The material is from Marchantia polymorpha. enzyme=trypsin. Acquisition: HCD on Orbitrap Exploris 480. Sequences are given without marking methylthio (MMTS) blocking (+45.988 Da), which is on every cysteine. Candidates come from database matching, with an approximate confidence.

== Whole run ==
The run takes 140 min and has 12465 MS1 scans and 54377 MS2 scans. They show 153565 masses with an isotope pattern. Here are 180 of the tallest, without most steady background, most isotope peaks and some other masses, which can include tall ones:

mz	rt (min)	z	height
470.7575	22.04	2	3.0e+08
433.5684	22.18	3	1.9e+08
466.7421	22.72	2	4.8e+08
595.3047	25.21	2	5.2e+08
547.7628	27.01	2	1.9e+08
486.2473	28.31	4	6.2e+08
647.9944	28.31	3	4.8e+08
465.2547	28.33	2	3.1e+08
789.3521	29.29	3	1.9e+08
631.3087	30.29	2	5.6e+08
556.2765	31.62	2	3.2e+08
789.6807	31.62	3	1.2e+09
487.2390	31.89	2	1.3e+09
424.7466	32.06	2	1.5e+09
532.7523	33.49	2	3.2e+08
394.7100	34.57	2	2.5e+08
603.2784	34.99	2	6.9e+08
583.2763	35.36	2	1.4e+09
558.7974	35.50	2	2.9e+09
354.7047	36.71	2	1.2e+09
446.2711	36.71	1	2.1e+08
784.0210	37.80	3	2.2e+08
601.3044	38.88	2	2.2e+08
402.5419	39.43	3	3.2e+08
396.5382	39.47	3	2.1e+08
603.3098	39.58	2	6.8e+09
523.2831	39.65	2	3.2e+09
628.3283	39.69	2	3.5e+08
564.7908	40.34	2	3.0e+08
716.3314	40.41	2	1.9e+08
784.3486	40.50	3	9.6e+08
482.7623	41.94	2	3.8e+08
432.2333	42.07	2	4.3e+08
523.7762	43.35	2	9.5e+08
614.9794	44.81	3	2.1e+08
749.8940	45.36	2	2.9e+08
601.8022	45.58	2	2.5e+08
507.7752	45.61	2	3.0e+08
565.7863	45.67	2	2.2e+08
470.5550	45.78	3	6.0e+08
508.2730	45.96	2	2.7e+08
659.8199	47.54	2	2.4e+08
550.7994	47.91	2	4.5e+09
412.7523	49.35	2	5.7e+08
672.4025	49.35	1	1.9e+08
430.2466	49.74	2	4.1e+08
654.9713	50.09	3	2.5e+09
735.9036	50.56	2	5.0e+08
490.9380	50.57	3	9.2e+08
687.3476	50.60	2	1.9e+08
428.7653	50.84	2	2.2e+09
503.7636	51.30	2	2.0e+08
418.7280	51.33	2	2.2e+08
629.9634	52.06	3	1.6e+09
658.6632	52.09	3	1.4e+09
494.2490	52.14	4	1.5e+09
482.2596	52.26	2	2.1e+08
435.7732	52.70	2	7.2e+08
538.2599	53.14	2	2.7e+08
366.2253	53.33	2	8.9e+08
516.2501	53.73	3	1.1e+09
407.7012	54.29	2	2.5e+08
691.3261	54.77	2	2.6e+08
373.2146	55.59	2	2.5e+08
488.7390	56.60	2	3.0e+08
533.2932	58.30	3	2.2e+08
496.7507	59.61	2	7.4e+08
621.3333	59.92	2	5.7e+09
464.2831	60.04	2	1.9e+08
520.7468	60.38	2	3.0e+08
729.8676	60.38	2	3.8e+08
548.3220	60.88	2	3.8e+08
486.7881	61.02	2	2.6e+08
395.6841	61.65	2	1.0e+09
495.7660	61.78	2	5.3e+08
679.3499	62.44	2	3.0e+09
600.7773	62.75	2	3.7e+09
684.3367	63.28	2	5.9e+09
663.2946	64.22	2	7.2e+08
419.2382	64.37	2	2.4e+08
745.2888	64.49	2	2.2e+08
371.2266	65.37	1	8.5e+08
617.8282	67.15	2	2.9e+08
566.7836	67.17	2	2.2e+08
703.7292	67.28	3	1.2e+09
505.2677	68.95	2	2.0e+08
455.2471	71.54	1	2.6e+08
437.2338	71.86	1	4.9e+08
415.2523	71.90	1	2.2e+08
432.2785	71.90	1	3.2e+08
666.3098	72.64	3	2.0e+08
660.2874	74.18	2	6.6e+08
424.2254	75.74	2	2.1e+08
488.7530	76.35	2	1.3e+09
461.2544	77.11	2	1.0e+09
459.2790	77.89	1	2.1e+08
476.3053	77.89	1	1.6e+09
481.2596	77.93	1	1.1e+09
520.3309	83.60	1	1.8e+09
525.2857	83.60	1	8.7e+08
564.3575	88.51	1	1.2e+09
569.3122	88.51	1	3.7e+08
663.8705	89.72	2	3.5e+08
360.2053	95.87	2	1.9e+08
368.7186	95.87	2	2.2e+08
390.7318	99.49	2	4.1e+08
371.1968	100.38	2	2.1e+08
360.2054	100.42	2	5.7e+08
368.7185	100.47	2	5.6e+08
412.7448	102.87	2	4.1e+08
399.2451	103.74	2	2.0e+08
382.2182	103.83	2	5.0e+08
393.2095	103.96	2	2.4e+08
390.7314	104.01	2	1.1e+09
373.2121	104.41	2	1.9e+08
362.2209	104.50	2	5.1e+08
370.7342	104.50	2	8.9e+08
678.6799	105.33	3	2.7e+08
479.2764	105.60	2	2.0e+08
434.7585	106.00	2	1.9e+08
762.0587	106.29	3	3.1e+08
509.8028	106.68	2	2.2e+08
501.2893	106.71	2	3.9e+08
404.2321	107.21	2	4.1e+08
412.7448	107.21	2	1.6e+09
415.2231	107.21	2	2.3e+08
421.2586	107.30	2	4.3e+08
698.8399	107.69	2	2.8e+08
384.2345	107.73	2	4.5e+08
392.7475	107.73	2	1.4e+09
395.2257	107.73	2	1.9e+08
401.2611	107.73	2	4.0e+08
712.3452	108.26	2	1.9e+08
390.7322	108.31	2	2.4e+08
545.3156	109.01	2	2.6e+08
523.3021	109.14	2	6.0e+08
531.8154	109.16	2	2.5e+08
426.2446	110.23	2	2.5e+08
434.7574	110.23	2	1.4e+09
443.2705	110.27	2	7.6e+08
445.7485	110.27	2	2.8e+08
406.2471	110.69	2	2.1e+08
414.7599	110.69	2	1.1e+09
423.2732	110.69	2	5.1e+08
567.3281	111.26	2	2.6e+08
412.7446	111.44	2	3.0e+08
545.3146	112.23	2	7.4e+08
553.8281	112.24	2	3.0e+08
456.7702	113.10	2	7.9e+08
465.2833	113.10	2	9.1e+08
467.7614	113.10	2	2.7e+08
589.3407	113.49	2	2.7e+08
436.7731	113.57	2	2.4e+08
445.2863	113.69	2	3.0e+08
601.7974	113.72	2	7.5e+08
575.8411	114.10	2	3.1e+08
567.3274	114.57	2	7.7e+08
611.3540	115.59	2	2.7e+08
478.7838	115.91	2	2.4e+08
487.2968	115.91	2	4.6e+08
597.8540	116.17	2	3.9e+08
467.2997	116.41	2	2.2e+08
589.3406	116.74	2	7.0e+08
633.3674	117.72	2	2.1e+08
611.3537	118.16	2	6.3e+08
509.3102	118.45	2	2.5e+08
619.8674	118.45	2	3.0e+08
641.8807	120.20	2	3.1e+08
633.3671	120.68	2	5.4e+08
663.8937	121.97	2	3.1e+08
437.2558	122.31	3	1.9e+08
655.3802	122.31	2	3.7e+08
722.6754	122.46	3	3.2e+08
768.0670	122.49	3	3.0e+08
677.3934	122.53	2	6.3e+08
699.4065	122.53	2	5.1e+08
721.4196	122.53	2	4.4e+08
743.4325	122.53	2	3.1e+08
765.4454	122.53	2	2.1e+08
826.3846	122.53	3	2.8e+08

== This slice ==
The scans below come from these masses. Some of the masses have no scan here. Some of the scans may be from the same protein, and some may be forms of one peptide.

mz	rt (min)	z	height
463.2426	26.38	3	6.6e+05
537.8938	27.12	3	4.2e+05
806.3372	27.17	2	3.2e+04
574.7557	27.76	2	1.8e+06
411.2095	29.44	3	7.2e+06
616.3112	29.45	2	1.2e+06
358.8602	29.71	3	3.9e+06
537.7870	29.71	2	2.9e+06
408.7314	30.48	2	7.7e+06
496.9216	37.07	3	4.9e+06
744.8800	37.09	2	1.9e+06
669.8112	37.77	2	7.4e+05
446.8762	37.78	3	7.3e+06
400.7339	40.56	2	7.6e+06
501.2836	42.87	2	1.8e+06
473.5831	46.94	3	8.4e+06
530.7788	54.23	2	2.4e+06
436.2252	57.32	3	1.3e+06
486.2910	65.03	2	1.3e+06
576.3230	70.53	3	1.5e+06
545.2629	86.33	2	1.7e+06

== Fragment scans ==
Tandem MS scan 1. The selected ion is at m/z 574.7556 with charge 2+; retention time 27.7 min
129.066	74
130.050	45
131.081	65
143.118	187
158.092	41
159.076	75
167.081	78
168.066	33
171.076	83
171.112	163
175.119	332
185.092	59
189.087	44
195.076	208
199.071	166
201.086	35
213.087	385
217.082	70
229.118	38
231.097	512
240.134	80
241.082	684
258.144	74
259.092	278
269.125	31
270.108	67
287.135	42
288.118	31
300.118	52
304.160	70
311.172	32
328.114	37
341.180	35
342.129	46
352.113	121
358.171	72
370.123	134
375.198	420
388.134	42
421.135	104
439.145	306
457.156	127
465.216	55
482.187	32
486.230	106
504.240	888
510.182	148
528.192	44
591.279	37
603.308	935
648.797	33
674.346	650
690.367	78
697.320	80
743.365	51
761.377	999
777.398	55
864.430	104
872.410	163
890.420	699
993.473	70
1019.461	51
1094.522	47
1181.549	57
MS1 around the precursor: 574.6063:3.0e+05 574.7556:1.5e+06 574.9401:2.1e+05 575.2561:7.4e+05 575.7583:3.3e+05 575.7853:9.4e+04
Fragment assignments: internal SA-CO = 131.081 | internal AV-CO = 143.118 | y1-NH3+ = 158.092 | internal SA = 159.076 | internal AV = 171.112 | y1+ = 175.119 | internal ES-CO = 189.087 | internal ES-H2O = 199.071 | internal EA = 201.086 | internal ES = 217.082 | internal VE = 229.118 | a2+ = 231.097 | internal SAV-H2O = 240.134 | b2-H2O+ = 241.082 | internal SAV = 258.144 | b2+ = 259.092 | internal ESA-H2O = 270.108 | y2-NH3+ = 287.135 | internal ESA = 288.118 | y2+ = 304.160 | y3-NH3+ = 358.171 | b3-H2O+ = 370.123 | y3+ = 375.198 | b3+ = 388.134 | b4-H2O+ = 457.156 | y4-H2O+ = 486.230 | y4+ = 504.240 | b5-H2O+ = 528.192 | y5+ = 603.308 | y6+ = 674.346 | y7-H2O+ = 743.365 | y7+ = 761.377 | y8-H2O+ = 872.410 | y8+ = 890.420 | y9+ = 1019.461
Possible identities:
1. EEESAVEAER, 0.99
Source protein: Uncharacterized protein (AXG93_4751s1330, A0A176VHF4)

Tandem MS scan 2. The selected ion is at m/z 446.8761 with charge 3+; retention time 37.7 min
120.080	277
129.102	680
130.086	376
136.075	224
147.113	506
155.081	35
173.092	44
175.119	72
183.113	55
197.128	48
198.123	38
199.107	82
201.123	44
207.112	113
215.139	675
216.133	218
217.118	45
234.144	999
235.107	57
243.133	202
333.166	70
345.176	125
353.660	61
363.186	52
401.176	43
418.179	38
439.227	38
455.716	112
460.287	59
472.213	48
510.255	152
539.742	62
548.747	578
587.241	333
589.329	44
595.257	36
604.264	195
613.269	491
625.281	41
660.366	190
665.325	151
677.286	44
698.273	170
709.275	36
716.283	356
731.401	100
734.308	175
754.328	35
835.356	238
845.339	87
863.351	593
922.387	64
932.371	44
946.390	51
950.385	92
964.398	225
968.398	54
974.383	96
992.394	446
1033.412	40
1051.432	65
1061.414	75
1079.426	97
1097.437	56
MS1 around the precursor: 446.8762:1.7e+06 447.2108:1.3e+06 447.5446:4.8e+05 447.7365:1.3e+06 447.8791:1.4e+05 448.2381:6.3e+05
Fragment assignments: immonium F = 120.080 | y1-H2O+ = 129.102 | y1-NH3+ = 130.086 | y1+ = 147.113 | y3-H2O++ = 173.092 | a2+ = 215.139 | y2-H2O+ = 216.133 | y2-NH3+ = 217.118 | y2+ = 234.144 | b2+ = 243.133 | y3-H2O+ = 345.176 | y3+ = 363.186 | internal DRE = 401.176 | y7++ = 455.716 | internal EADR = 472.213 | y4+ = 510.255 | y9-H2O++ = 539.742 | y9++ = 548.747 | y10-H2O++ = 604.264 | y10++ = 613.269 | y5+ = 625.281 | y6+ = 754.328
Possible identities:
1. LEADREDFESK, 0.99
Source protein: Uncharacterized protein (AXG93_4751s1330, A0A176VHF4)

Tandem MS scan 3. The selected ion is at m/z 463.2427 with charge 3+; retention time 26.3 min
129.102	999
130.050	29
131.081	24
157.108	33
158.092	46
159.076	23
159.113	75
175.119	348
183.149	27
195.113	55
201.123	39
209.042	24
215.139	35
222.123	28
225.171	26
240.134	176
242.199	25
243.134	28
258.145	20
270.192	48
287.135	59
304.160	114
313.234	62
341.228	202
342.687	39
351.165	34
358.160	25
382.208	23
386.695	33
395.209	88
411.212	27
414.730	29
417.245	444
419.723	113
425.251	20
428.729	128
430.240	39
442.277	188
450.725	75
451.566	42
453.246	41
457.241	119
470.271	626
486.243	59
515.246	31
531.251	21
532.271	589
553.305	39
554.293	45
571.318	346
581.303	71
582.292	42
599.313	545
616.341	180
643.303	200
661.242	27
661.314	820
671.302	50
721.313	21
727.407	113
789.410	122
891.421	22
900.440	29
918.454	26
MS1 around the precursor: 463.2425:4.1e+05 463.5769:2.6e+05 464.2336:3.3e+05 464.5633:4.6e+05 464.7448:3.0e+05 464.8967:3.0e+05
Fragment assignments: y1-H2O+ = 157.108 | y1-NH3+ = 158.092 | y1+ = 175.119 | internal LE-CO = 215.139 | internal EK-H2O = 240.134 | a2+ = 242.199 | internal LE = 243.134 | internal EK = 258.145 | b2+ = 270.192 | y2-NH3+ = 287.135 | y2+ = 304.160 | a3+ = 313.234 | b3+ = 341.228 | internal EDL = 358.160 | y6-NH3++ = 386.695 | y6++ = 395.209 | y10+++ = 411.212 | y3+ = 417.245 | b7-H2O++ = 419.723 | b7++ = 428.729 | a4+ = 442.277 | y7-H2O++ = 450.725 | b4-NH3+ = 453.246 | precursor-H2O+++ = 457.241 | b4+ = 470.271 | b8++ = 486.243 | y4-NH3+ = 515.246 | y4+ = 532.271 | a5+ = 571.318 | b5-H2O+ = 581.303 | b5-NH3+ = 582.292 | b5+ = 599.313 | y5-H2O+ = 643.303 | y5+ = 661.314 | b6+ = 727.407 | y6+ = 789.410 | y7-H2O+ = 900.440 | y7+ = 918.454
Possible identities:
1. RLAEEKEDLER, 0.99
Source protein: Uncharacterized protein (AXG93_4751s1330, A0A176VHF4)

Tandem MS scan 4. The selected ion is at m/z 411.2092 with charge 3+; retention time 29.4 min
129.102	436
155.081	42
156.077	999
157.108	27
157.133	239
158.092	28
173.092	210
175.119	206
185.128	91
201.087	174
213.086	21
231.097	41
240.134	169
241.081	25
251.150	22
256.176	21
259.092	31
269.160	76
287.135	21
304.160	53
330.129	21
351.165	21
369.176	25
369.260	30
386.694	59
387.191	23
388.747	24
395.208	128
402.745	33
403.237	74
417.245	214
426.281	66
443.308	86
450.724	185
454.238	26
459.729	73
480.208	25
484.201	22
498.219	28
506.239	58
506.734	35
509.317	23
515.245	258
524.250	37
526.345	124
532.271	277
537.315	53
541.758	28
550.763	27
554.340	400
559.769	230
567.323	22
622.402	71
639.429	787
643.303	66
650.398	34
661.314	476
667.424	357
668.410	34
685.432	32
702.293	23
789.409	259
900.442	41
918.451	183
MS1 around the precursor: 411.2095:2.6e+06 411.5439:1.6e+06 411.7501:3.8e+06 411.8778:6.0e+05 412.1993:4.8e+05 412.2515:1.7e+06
Relative to scan 3, the neutral mass is about 156.10 Da lighter. The peaks in common include scan 3's y1+, y2+, y3+, y4+, y5+, y6+, y6++ and y7+. Shifted by that mass: scan 3's b3+ to 185.128 (b2+ here).
Fragment assignments: y1-H2O+ = 157.108 | a2+ = 157.133 | y1-NH3+ = 158.092 | y1+ = 175.119 | b2+ = 185.128 | y2-NH3+ = 287.135 | y2+ = 304.160 | internal AEE = 330.129 | y6-NH3++ = 386.694 | y6++ = 395.208 | y3+ = 417.245 | y7-H2O++ = 450.724 | y7++ = 459.729 | y4-NH3+ = 515.245 | y8++ = 524.250 | y4+ = 532.271 | y9-H2O++ = 550.763 | y9++ = 559.769 | y5-H2O+ = 643.303 | y5+ = 661.314 | y6+ = 789.409 | y7-H2O+ = 900.442 | y7+ = 918.451
Possible identities:
1. LAEEKEDLER, 0.99
Source protein: Uncharacterized protein (AXG93_4751s1330, A0A176VHF4)

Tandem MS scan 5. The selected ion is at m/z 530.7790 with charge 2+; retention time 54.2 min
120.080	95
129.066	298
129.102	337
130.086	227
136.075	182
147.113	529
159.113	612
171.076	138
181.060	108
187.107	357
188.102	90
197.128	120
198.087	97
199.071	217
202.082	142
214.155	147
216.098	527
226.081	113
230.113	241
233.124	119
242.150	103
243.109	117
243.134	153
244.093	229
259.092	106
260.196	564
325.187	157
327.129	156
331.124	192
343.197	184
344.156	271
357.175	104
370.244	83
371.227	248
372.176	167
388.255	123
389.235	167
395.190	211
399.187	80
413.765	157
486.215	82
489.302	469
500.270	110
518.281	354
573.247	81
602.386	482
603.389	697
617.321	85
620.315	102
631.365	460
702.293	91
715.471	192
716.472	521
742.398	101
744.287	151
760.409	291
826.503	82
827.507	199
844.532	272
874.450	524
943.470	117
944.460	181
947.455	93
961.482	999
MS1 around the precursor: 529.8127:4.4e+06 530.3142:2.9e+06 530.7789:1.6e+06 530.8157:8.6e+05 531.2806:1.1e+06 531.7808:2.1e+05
Fragment assignments: y1-H2O+ = 129.102 | y1-NH3+ = 130.086 | y1+ = 147.113 | a2+ = 159.113 | b2+ = 187.107 | y2+ = 260.196 | internal SNE = 331.124 | internal NEL = 357.175 | y3-H2O+ = 371.227 | internal ELE = 372.176 | y3+ = 389.235 | internal NELE = 486.215 | y4-H2O+ = 500.270 | y4+ = 518.281 | y5+ = 631.365 | y6-H2O+ = 742.398 | y6+ = 760.409 | y7+ = 874.450 | y8-H2O+ = 943.470 | y8-NH3+ = 944.460 | y8+ = 961.482
Possible identities:
1. VSNELEELK, 0.99
Source protein: Uncharacterized protein (AXG93_4751s1330, A0A176VHF4)
Probably co-isolated: TNQIITQLK (2+), giving b2+ = 216.098 | b3+ = 344.156 | y3+ = 388.255 | y4+ = 489.302 | y5+ = 602.386 | y6+ = 715.471

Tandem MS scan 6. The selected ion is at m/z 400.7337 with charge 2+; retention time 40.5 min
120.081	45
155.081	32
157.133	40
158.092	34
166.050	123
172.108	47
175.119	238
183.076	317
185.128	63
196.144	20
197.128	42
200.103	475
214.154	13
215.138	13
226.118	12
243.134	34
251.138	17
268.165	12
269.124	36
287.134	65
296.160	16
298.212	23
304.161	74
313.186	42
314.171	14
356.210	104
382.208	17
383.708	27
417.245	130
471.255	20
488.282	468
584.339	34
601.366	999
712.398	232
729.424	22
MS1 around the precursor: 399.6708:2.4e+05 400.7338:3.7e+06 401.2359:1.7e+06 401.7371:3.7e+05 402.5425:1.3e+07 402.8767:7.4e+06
Fragment assignments: internal LA-CO = 157.133 | y1-NH3+ = 158.092 | a2+ = 172.108 | y1+ = 175.119 | b2-NH3+ = 183.076 | internal LA = 185.128 | b2+ = 200.103 | internal LE-CO = 215.138 | internal LE = 243.134 | y2-NH3+ = 287.134 | b3-NH3+ = 296.160 | internal LAL = 298.212 | y2+ = 304.161 | b3+ = 313.186 | internal ALE = 314.171 | y6-H2O++ = 356.210 | y3+ = 417.245 | y4-NH3+ = 471.255 | y4+ = 488.282 | y5-NH3+ = 584.339 | y5+ = 601.366 | y6-NH3+ = 712.398 | y6+ = 729.424
Possible identities:
1. AQLALER, 0.98
Source protein: Uncharacterized protein (AXG93_4751s1330, A0A176VHF4)

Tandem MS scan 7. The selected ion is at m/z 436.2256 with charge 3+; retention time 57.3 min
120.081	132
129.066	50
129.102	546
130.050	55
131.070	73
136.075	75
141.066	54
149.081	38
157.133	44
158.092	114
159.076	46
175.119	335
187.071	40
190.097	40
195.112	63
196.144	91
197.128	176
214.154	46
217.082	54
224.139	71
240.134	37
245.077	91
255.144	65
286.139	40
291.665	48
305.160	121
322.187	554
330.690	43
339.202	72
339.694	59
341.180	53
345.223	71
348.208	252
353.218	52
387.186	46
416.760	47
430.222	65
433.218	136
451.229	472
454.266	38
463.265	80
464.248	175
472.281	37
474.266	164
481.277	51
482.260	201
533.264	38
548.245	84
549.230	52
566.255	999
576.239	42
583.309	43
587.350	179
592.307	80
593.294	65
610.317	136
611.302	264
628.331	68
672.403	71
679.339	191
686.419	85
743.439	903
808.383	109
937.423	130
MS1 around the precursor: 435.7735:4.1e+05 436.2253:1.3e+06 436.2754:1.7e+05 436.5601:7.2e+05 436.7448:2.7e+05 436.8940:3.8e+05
Fragment assignments: immonium F = 120.081 | y1-NH3+ = 158.092 | y1+ = 175.119 | a2+ = 214.154 | internal DE-CO = 217.082 | b2-H2O+ = 224.139 | internal DE = 245.077 | y2-NH3+ = 305.160 | y2+ = 322.187 | b3-NH3+ = 353.218 | internal KEE = 387.186 | precursor-H2O+++ = 430.222 | y3-H2O+ = 433.218 | y3+ = 451.229 | b4-H2O+ = 481.277 | b4-NH3+ = 482.260 | y8++ = 533.264 | y4-H2O+ = 548.245 | y4-NH3+ = 549.230 | y4+ = 566.255 | b5-H2O+ = 610.317 | b5-NH3+ = 611.302 | b5+ = 628.331 | y5+ = 679.339 | y6+ = 808.383 | y7+ = 937.423
Possible identities:
1. QLKEEIDEFR, 0.99
Source protein: Uncharacterized protein (AXG93_4751s1330, A0A176VHF4)

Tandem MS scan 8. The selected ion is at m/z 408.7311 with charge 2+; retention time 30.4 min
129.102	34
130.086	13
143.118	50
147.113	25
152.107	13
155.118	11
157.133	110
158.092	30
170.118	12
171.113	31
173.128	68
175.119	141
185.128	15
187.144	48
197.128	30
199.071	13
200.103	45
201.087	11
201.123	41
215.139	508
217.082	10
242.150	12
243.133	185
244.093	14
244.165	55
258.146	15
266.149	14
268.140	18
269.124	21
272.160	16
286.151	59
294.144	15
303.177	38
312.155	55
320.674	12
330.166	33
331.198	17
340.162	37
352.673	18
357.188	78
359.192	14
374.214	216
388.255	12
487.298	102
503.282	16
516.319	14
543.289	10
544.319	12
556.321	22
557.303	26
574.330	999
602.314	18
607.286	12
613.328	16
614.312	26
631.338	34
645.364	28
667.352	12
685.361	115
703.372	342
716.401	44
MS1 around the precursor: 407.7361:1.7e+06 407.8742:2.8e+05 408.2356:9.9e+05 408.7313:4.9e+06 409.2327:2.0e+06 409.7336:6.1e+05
Fragment assignments: internal IA-CO = 157.133 | y1-NH3+ = 158.092 | internal SI-CO = 173.128 | y1+ = 175.119 | internal IA = 185.128 | internal ES-H2O = 199.071 | internal AQ = 200.103 | internal SI = 201.123 | a2+ = 215.139 | internal ES = 217.082 | b2+ = 243.133 | internal SIA = 272.160 | y2-NH3+ = 286.151 | y2+ = 303.177 | b3-H2O+ = 312.155 | b3+ = 330.166 | y3-NH3+ = 357.188 | y3+ = 374.214 | y4+ = 487.298 | y5-H2O+ = 556.321 | y5-NH3+ = 557.303 | y5+ = 574.330 | y6-H2O+ = 685.361 | y6+ = 703.372
Possible identities:
1. LESIAQR, 0.80
2. LESLAQR, 0.15
Source protein: Uncharacterized protein (AXG93_4751s1330, A0A176VHF4)

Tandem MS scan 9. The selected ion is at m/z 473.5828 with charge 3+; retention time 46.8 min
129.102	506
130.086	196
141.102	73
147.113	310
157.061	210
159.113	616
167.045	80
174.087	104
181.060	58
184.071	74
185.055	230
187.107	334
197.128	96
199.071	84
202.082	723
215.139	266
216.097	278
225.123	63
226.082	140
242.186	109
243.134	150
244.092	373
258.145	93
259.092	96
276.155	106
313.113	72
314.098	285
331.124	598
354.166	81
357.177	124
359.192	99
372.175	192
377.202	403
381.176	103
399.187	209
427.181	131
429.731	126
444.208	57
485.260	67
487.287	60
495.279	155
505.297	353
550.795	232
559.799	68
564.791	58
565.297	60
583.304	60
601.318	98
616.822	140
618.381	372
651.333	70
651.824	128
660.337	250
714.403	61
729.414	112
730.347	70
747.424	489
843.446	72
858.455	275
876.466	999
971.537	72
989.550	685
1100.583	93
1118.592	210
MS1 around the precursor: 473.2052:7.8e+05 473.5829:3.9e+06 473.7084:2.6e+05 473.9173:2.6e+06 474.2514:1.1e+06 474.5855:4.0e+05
Compared with scan 5, this peptide measures about 358.18 Da heavier. Shared peaks include that scan's b2+ and y1+. Shifted by that mass: scan 5's y2+ to 618.381 (y5+ here), y3+ to 747.424 (y6+ here), y4+ to 876.466 (y7+ here), y5+ to 989.550 (y8+ here), y6+ to 1118.592 (y9+ here).
Fragment assignments: y1-H2O+ = 129.102 | y1-NH3+ = 130.086 | y1+ = 147.113 | a2+ = 159.113 | internal SN-CO = 174.087 | internal SN-H2O = 184.071 | b2+ = 187.107 | internal SN = 202.082 | internal EL-CO = 215.139 | internal NE-CO = 216.097 | internal EL-H2O = 225.123 | internal NE-H2O = 226.082 | internal LK = 242.186 | internal EL = 243.134 | internal NE = 244.092 | y2-H2O+ = 258.145 | internal EE = 259.092 | y2+ = 276.155 | internal SNE-H2O = 313.113 | internal SNE = 331.124 | internal ELE-H2O = 354.166 | internal NEL = 357.177 | y3-H2O+ = 359.192 | internal ELE = 372.175 | y3+ = 377.202 | y7-H2O++ = 429.731 | internal SNEL = 444.208 | internal LEEL = 485.260 | y4-H2O+ = 487.287 | y8++ = 495.279 | y4+ = 505.297 | y9-H2O++ = 550.795 | y9++ = 559.799 | y10++ = 616.822 | y5+ = 618.381 | y11-H2O++ = 651.333 | y11-NH3++ = 651.824 | y11++ = 660.337 | y6-H2O+ = 729.414 | y6+ = 747.424 | y7-H2O+ = 858.455 | y7+ = 876.466 | y8-H2O+ = 971.537 | y8+ = 989.550 | y9-H2O+ = 1100.583 | y9+ = 1118.592
Possible identities:
1. VSNELEELKTEK, 0.99
Source protein: Uncharacterized protein (AXG93_4751s1330, A0A176VHF4)

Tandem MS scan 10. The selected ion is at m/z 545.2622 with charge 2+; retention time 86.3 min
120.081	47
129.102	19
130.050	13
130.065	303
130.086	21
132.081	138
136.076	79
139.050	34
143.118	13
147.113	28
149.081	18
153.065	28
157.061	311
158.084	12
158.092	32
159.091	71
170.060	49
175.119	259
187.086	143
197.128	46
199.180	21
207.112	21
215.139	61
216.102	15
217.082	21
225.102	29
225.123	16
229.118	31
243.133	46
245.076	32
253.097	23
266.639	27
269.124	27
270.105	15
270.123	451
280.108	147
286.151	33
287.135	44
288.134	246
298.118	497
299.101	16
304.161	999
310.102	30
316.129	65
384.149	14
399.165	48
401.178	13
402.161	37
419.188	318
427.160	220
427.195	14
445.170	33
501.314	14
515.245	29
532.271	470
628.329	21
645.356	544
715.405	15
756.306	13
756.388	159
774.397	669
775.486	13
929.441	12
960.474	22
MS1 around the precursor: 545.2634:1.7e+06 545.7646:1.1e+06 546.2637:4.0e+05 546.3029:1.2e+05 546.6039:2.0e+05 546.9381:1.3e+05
Fragment assignments: y1-NH3+ = 158.092 | immonium W = 159.091 | y1+ = 175.119 | internal EL-CO = 215.139 | internal DE-CO = 217.082 | internal EL-H2O = 225.123 | internal LD = 229.118 | internal EL = 243.133 | internal DE = 245.076 | y4++ = 266.639 | y2-H2O+ = 286.151 | y2-NH3+ = 287.135 | a2+ = 288.134 | b2-H2O+ = 298.118 | y2+ = 304.161 | b2+ = 316.129 | y3-H2O+ = 401.178 | y3-NH3+ = 402.161 | y3+ = 419.188 | b3-H2O+ = 427.160 | b3+ = 445.170 | y4-NH3+ = 515.245 | y4+ = 532.271 | y5-NH3+ = 628.329 | y5+ = 645.356 | y6-H2O+ = 756.388 | y6+ = 774.397 | y7+ = 960.474
Possible identities:
1. EWELLDER, 0.99
Source protein: Uncharacterized protein (AXG93_4751s1330, A0A176VHF4)

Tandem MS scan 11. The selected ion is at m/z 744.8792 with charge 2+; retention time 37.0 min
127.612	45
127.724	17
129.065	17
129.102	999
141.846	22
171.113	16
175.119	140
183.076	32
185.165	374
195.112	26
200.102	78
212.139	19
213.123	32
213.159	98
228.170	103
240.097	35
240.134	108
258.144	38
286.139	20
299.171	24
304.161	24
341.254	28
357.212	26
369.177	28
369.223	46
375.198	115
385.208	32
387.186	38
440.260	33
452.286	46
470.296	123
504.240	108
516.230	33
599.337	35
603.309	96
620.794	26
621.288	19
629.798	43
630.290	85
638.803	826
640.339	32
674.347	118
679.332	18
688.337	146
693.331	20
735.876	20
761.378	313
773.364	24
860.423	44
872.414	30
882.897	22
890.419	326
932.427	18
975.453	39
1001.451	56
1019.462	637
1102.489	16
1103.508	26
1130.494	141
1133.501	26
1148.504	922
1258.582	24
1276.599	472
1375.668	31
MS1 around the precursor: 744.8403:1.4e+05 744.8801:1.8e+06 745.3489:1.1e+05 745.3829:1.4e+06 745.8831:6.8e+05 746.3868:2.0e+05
Compared with scan 1, this peptide measures about 340.25 Da heavier. The peaks in common include that scan's y2+, y3+, y4+, y5+, y6+, y7+, y8+ and y9+. Moved by the same mass: that scan's b2+ to 599.337 (b5+ here).
Fragment assignments: internal AV = 171.113 | y1+ = 175.119 | a2+ = 185.165 | b2+ = 213.159 | internal VK = 228.170 | internal KE-H2O = 240.134 | internal KE = 258.144 | y2+ = 304.161 | b3+ = 341.254 | internal VKE = 357.212 | internal KEE-H2O = 369.177 | y3+ = 375.198 | internal KEE = 387.186 | b4-H2O+ = 452.286 | b4+ = 470.296 | y4+ = 504.240 | internal KEEE = 516.230 | b5+ = 599.337 | y5+ = 603.309 | y11-H2O++ = 629.798 | y11-NH3++ = 630.290 | y11++ = 638.803 | y6+ = 674.347 | y12-H2O++ = 679.332 | y12++ = 688.337 | precursor-H2O++ = 735.876 | y7+ = 761.378 | y8-H2O+ = 872.414 | y8+ = 890.419 | y9-H2O+ = 1001.451 | y9+ = 1019.462 | y10-H2O+ = 1130.494 | y10+ = 1148.504 | y11-H2O+ = 1258.582 | y11+ = 1276.599 | y12+ = 1375.668
Possible identities:
1. IVKEEESAVEAER, 0.99
Source protein: Uncharacterized protein (AXG93_4751s1330, A0A176VHF4)

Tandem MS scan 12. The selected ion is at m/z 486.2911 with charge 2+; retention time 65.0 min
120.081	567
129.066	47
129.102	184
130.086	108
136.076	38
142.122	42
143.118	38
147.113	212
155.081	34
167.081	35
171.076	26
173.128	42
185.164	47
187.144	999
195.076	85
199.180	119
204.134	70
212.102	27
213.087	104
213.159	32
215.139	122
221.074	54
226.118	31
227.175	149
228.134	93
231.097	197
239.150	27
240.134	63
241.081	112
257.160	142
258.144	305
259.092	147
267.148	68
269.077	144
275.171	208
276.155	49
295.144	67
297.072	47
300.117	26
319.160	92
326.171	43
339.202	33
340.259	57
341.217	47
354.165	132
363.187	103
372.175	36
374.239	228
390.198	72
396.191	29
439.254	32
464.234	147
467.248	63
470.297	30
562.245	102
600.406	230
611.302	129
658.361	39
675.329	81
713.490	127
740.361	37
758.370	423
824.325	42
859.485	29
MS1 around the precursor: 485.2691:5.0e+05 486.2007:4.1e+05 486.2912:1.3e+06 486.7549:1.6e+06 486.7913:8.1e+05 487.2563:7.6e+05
Fragment assignments: y1-H2O+ = 129.102 | y1-NH3+ = 130.086 | y1+ = 147.113 | a2+ = 231.097 | b2-H2O+ = 241.081 | y2-H2O+ = 257.160 | y2-NH3+ = 258.144 | b2+ = 259.092 | y2+ = 275.171 | internal LLL = 340.259 | internal LVQ = 341.217 | b3-H2O+ = 354.165 | b3+ = 372.175 | y3+ = 374.239 | b4-H2O+ = 467.248 | y4-NH3+ = 470.297 | y5+ = 600.406 | y6+ = 713.490
Possible identities:
1. EELLLVQK, 0.85
Source protein: Uncharacterized protein (AXG93_4751s1330, A0A176VHF4)
Probably co-isolated: TIFFTSEK (2+), giving b2+ = 215.139 | y2+ = 276.155 | y3+ = 363.187 | y4+ = 464.234 | y5+ = 611.302 | y6+ = 758.370

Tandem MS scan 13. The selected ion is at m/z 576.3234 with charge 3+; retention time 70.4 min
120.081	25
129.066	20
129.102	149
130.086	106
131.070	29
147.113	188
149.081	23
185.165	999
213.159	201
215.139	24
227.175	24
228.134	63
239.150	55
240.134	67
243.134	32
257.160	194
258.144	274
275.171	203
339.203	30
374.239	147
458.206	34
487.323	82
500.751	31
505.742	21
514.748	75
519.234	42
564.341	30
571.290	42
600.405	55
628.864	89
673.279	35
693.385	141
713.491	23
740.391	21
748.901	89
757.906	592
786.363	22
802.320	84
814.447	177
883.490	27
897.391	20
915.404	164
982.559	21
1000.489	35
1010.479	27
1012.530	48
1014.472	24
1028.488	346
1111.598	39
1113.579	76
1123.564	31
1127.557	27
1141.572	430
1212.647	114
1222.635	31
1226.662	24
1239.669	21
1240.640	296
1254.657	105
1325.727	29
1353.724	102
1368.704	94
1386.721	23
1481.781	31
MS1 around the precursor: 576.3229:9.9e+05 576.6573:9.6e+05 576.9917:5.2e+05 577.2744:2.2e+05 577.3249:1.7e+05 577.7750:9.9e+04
Relative to scan 12, this peptide measures about 755.38 Da heavier. The peaks in common include scan 12's y1+, y2+, y3+, y5+ and y6+. Moved by the same mass: that scan's b2+ to 1014.472 (b8+ here), b3+ to 1127.557 (b9+ here).
Fragment assignments: y1-H2O+ = 129.102 | y1-NH3+ = 130.086 | y1+ = 147.113 | a2+ = 185.165 | b2+ = 213.159 | internal IE-CO = 215.139 | internal LL = 227.175 | internal VQ = 228.134 | internal IE = 243.134 | y2-H2O+ = 257.160 | y2-NH3+ = 258.144 | y2+ = 275.171 | y3+ = 374.239 | y4+ = 487.323 | y9++ = 564.341 | y5+ = 600.405 | y10++ = 628.864 | y11++ = 693.385 | y6+ = 713.491 | y12-H2O++ = 748.901 | y12++ = 757.906 | y13++ = 814.447 | b8+ = 1014.472 | b9+ = 1127.557 | a10+ = 1212.647 | b10-H2O+ = 1222.635 | b10+ = 1240.640 | a11+ = 1325.727 | b11+ = 1353.724
Possible identities:
1. VIEEEREELLLVQK, 0.99
Source protein: Uncharacterized protein (AXG93_4751s1330, A0A176VHF4)

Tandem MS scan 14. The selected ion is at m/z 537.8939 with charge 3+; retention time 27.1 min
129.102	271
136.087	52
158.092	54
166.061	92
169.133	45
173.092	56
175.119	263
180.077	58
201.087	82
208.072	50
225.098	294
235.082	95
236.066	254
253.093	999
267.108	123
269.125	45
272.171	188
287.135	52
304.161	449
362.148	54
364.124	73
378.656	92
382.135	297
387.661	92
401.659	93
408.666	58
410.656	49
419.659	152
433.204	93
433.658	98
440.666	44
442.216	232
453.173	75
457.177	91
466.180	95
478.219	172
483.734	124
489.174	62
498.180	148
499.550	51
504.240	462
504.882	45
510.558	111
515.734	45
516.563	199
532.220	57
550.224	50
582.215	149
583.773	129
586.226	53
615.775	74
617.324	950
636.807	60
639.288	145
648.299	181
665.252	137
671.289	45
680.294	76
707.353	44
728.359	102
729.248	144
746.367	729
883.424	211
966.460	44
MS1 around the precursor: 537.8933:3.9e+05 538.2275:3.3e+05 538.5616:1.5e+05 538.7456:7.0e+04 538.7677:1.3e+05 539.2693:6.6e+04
Fragment assignments: y1-NH3+ = 158.092 | internal EA-CO = 173.092 | y1+ = 175.119 | internal EA = 201.087 | a2+ = 225.098 | b2-H2O+ = 235.082 | b2+ = 253.093 | internal HE = 267.108 | y2-NH3+ = 287.135 | y2+ = 304.161 | b3-H2O+ = 364.124 | b3+ = 382.135 | y3+ = 433.204 | b7++ = 433.658 | y7++ = 442.216 | b4+ = 453.173 | y8-CH4SO++ = 483.734 | b8-H2O++ = 489.174 | b8++ = 498.180 | y12+++ = 499.550 | y4+ = 504.240 | y8++ = 515.734 | precursor-CH4SO+++ = 516.563 | precursor-NH3+++ = 532.220 | b5+ = 582.215 | y10-CH4SO++ = 583.773 | y10++ = 615.775 | y5+ = 617.324 | y11-CH4SO++ = 648.299 | b6-CH4SO+ = 665.252 | y11-H2O++ = 671.289 | y11++ = 680.294 | y6-H2O+ = 728.359 | b6+ = 729.248 | y6+ = 746.367 | y7+ = 883.424 | y8-CH4SO+ = 966.460
Possible identities:
1. DHEAEM[Oxidation]HELAEER, 0.99
Source protein: Uncharacterized protein (AXG93_4751s1330, A0A176VHF4)

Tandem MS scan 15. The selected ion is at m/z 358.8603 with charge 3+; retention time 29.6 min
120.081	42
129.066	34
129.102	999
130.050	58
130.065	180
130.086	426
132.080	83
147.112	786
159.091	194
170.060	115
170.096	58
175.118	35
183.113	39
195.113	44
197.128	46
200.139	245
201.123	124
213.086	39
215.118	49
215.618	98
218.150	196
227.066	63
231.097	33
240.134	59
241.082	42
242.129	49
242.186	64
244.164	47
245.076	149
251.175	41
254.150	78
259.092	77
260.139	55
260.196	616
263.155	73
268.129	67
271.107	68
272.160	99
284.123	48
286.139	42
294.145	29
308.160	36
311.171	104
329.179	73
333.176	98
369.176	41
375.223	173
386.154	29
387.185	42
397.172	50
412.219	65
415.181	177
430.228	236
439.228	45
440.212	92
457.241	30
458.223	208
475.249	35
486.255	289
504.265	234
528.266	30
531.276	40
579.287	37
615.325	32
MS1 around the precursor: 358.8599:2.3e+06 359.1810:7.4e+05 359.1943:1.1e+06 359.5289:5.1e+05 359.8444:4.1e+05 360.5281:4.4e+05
Fragment assignments: y1-H2O+ = 129.102 | y1-NH3+ = 130.086 | y1+ = 147.112 | b2-NH3+ = 183.113 | b2+ = 200.139 | internal ED-H2O = 227.066 | internal EE-CO = 231.097 | internal EE-H2O = 241.082 | y2-H2O+ = 242.186 | internal ED = 245.076 | internal EE = 259.092 | y2+ = 260.196 | b3-H2O+ = 311.171 | b3+ = 329.179 | internal KEE-H2O = 369.176 | y3+ = 375.223 | internal KEE = 387.185 | a4+ = 430.228 | b4-H2O+ = 440.212 | b4+ = 458.223 | y4-H2O+ = 486.255 | y4+ = 504.265
Possible identities:
1. AKEEIEDIK, 0.99
Source protein: Uncharacterized protein (AXG93_4751s1330, A0A176VHF4)

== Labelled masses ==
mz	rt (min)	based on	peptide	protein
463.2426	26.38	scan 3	RLAEEKEDLER	Uncharacterized protein (A0A176VHF4)
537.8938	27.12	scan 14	DHEAEM[Oxidation]HELAEER	Uncharacterized protein (A0A176VHF4)
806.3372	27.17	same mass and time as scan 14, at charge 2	DHEAEM[Oxidation]HELAEER	Uncharacterized protein (A0A176VHF4)
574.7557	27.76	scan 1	EEESAVEAER	Uncharacterized protein (A0A176VHF4)
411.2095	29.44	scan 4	LAEEKEDLER	Uncharacterized protein (A0A176VHF4)
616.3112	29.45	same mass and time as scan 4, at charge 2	LAEEKEDLER	Uncharacterized protein (A0A176VHF4)
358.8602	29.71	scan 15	AKEEIEDIK	Uncharacterized protein (A0A176VHF4)
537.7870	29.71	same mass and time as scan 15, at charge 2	AKEEIEDIK	Uncharacterized protein (A0A176VHF4)
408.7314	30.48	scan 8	LESIAQR (I or L uncertain)	Uncharacterized protein (A0A176VHF4)
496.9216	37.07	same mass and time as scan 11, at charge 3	IVKEEESAVEAER	Uncharacterized protein (A0A176VHF4)
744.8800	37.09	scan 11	IVKEEESAVEAER	Uncharacterized protein (A0A176VHF4)
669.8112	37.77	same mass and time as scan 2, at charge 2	LEADREDFESK	Uncharacterized protein (A0A176VHF4)
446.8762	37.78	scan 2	LEADREDFESK	Uncharacterized protein (A0A176VHF4)
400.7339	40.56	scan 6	AQLALER	Uncharacterized protein (A0A176VHF4)
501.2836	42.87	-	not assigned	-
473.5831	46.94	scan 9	VSNELEELKTEK	Uncharacterized protein (A0A176VHF4)
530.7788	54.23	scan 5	VSNELEELK	Uncharacterized protein (A0A176VHF4)
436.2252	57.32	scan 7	QLKEEIDEFR	Uncharacterized protein (A0A176VHF4)
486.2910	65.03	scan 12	EELLLVQK	Uncharacterized protein (A0A176VHF4)
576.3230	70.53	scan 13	VIEEEREELLLVQK	Uncharacterized protein (A0A176VHF4)
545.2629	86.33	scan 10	EWELLDER	Uncharacterized protein (A0A176VHF4)

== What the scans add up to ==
- Scans 1, 2, 3, 4, 5, 6, 7, 8, 9, 10, 11, 12, 13, 14 and 15: 15 peptides of Uncharacterized protein (AXG93_4751s1330, A0A176VHF4). These scans cover residues 471-481, 496-502, 533-545, 547-573, 586-598, 639-662, 668-679 and 685-692 of its 1469 residues.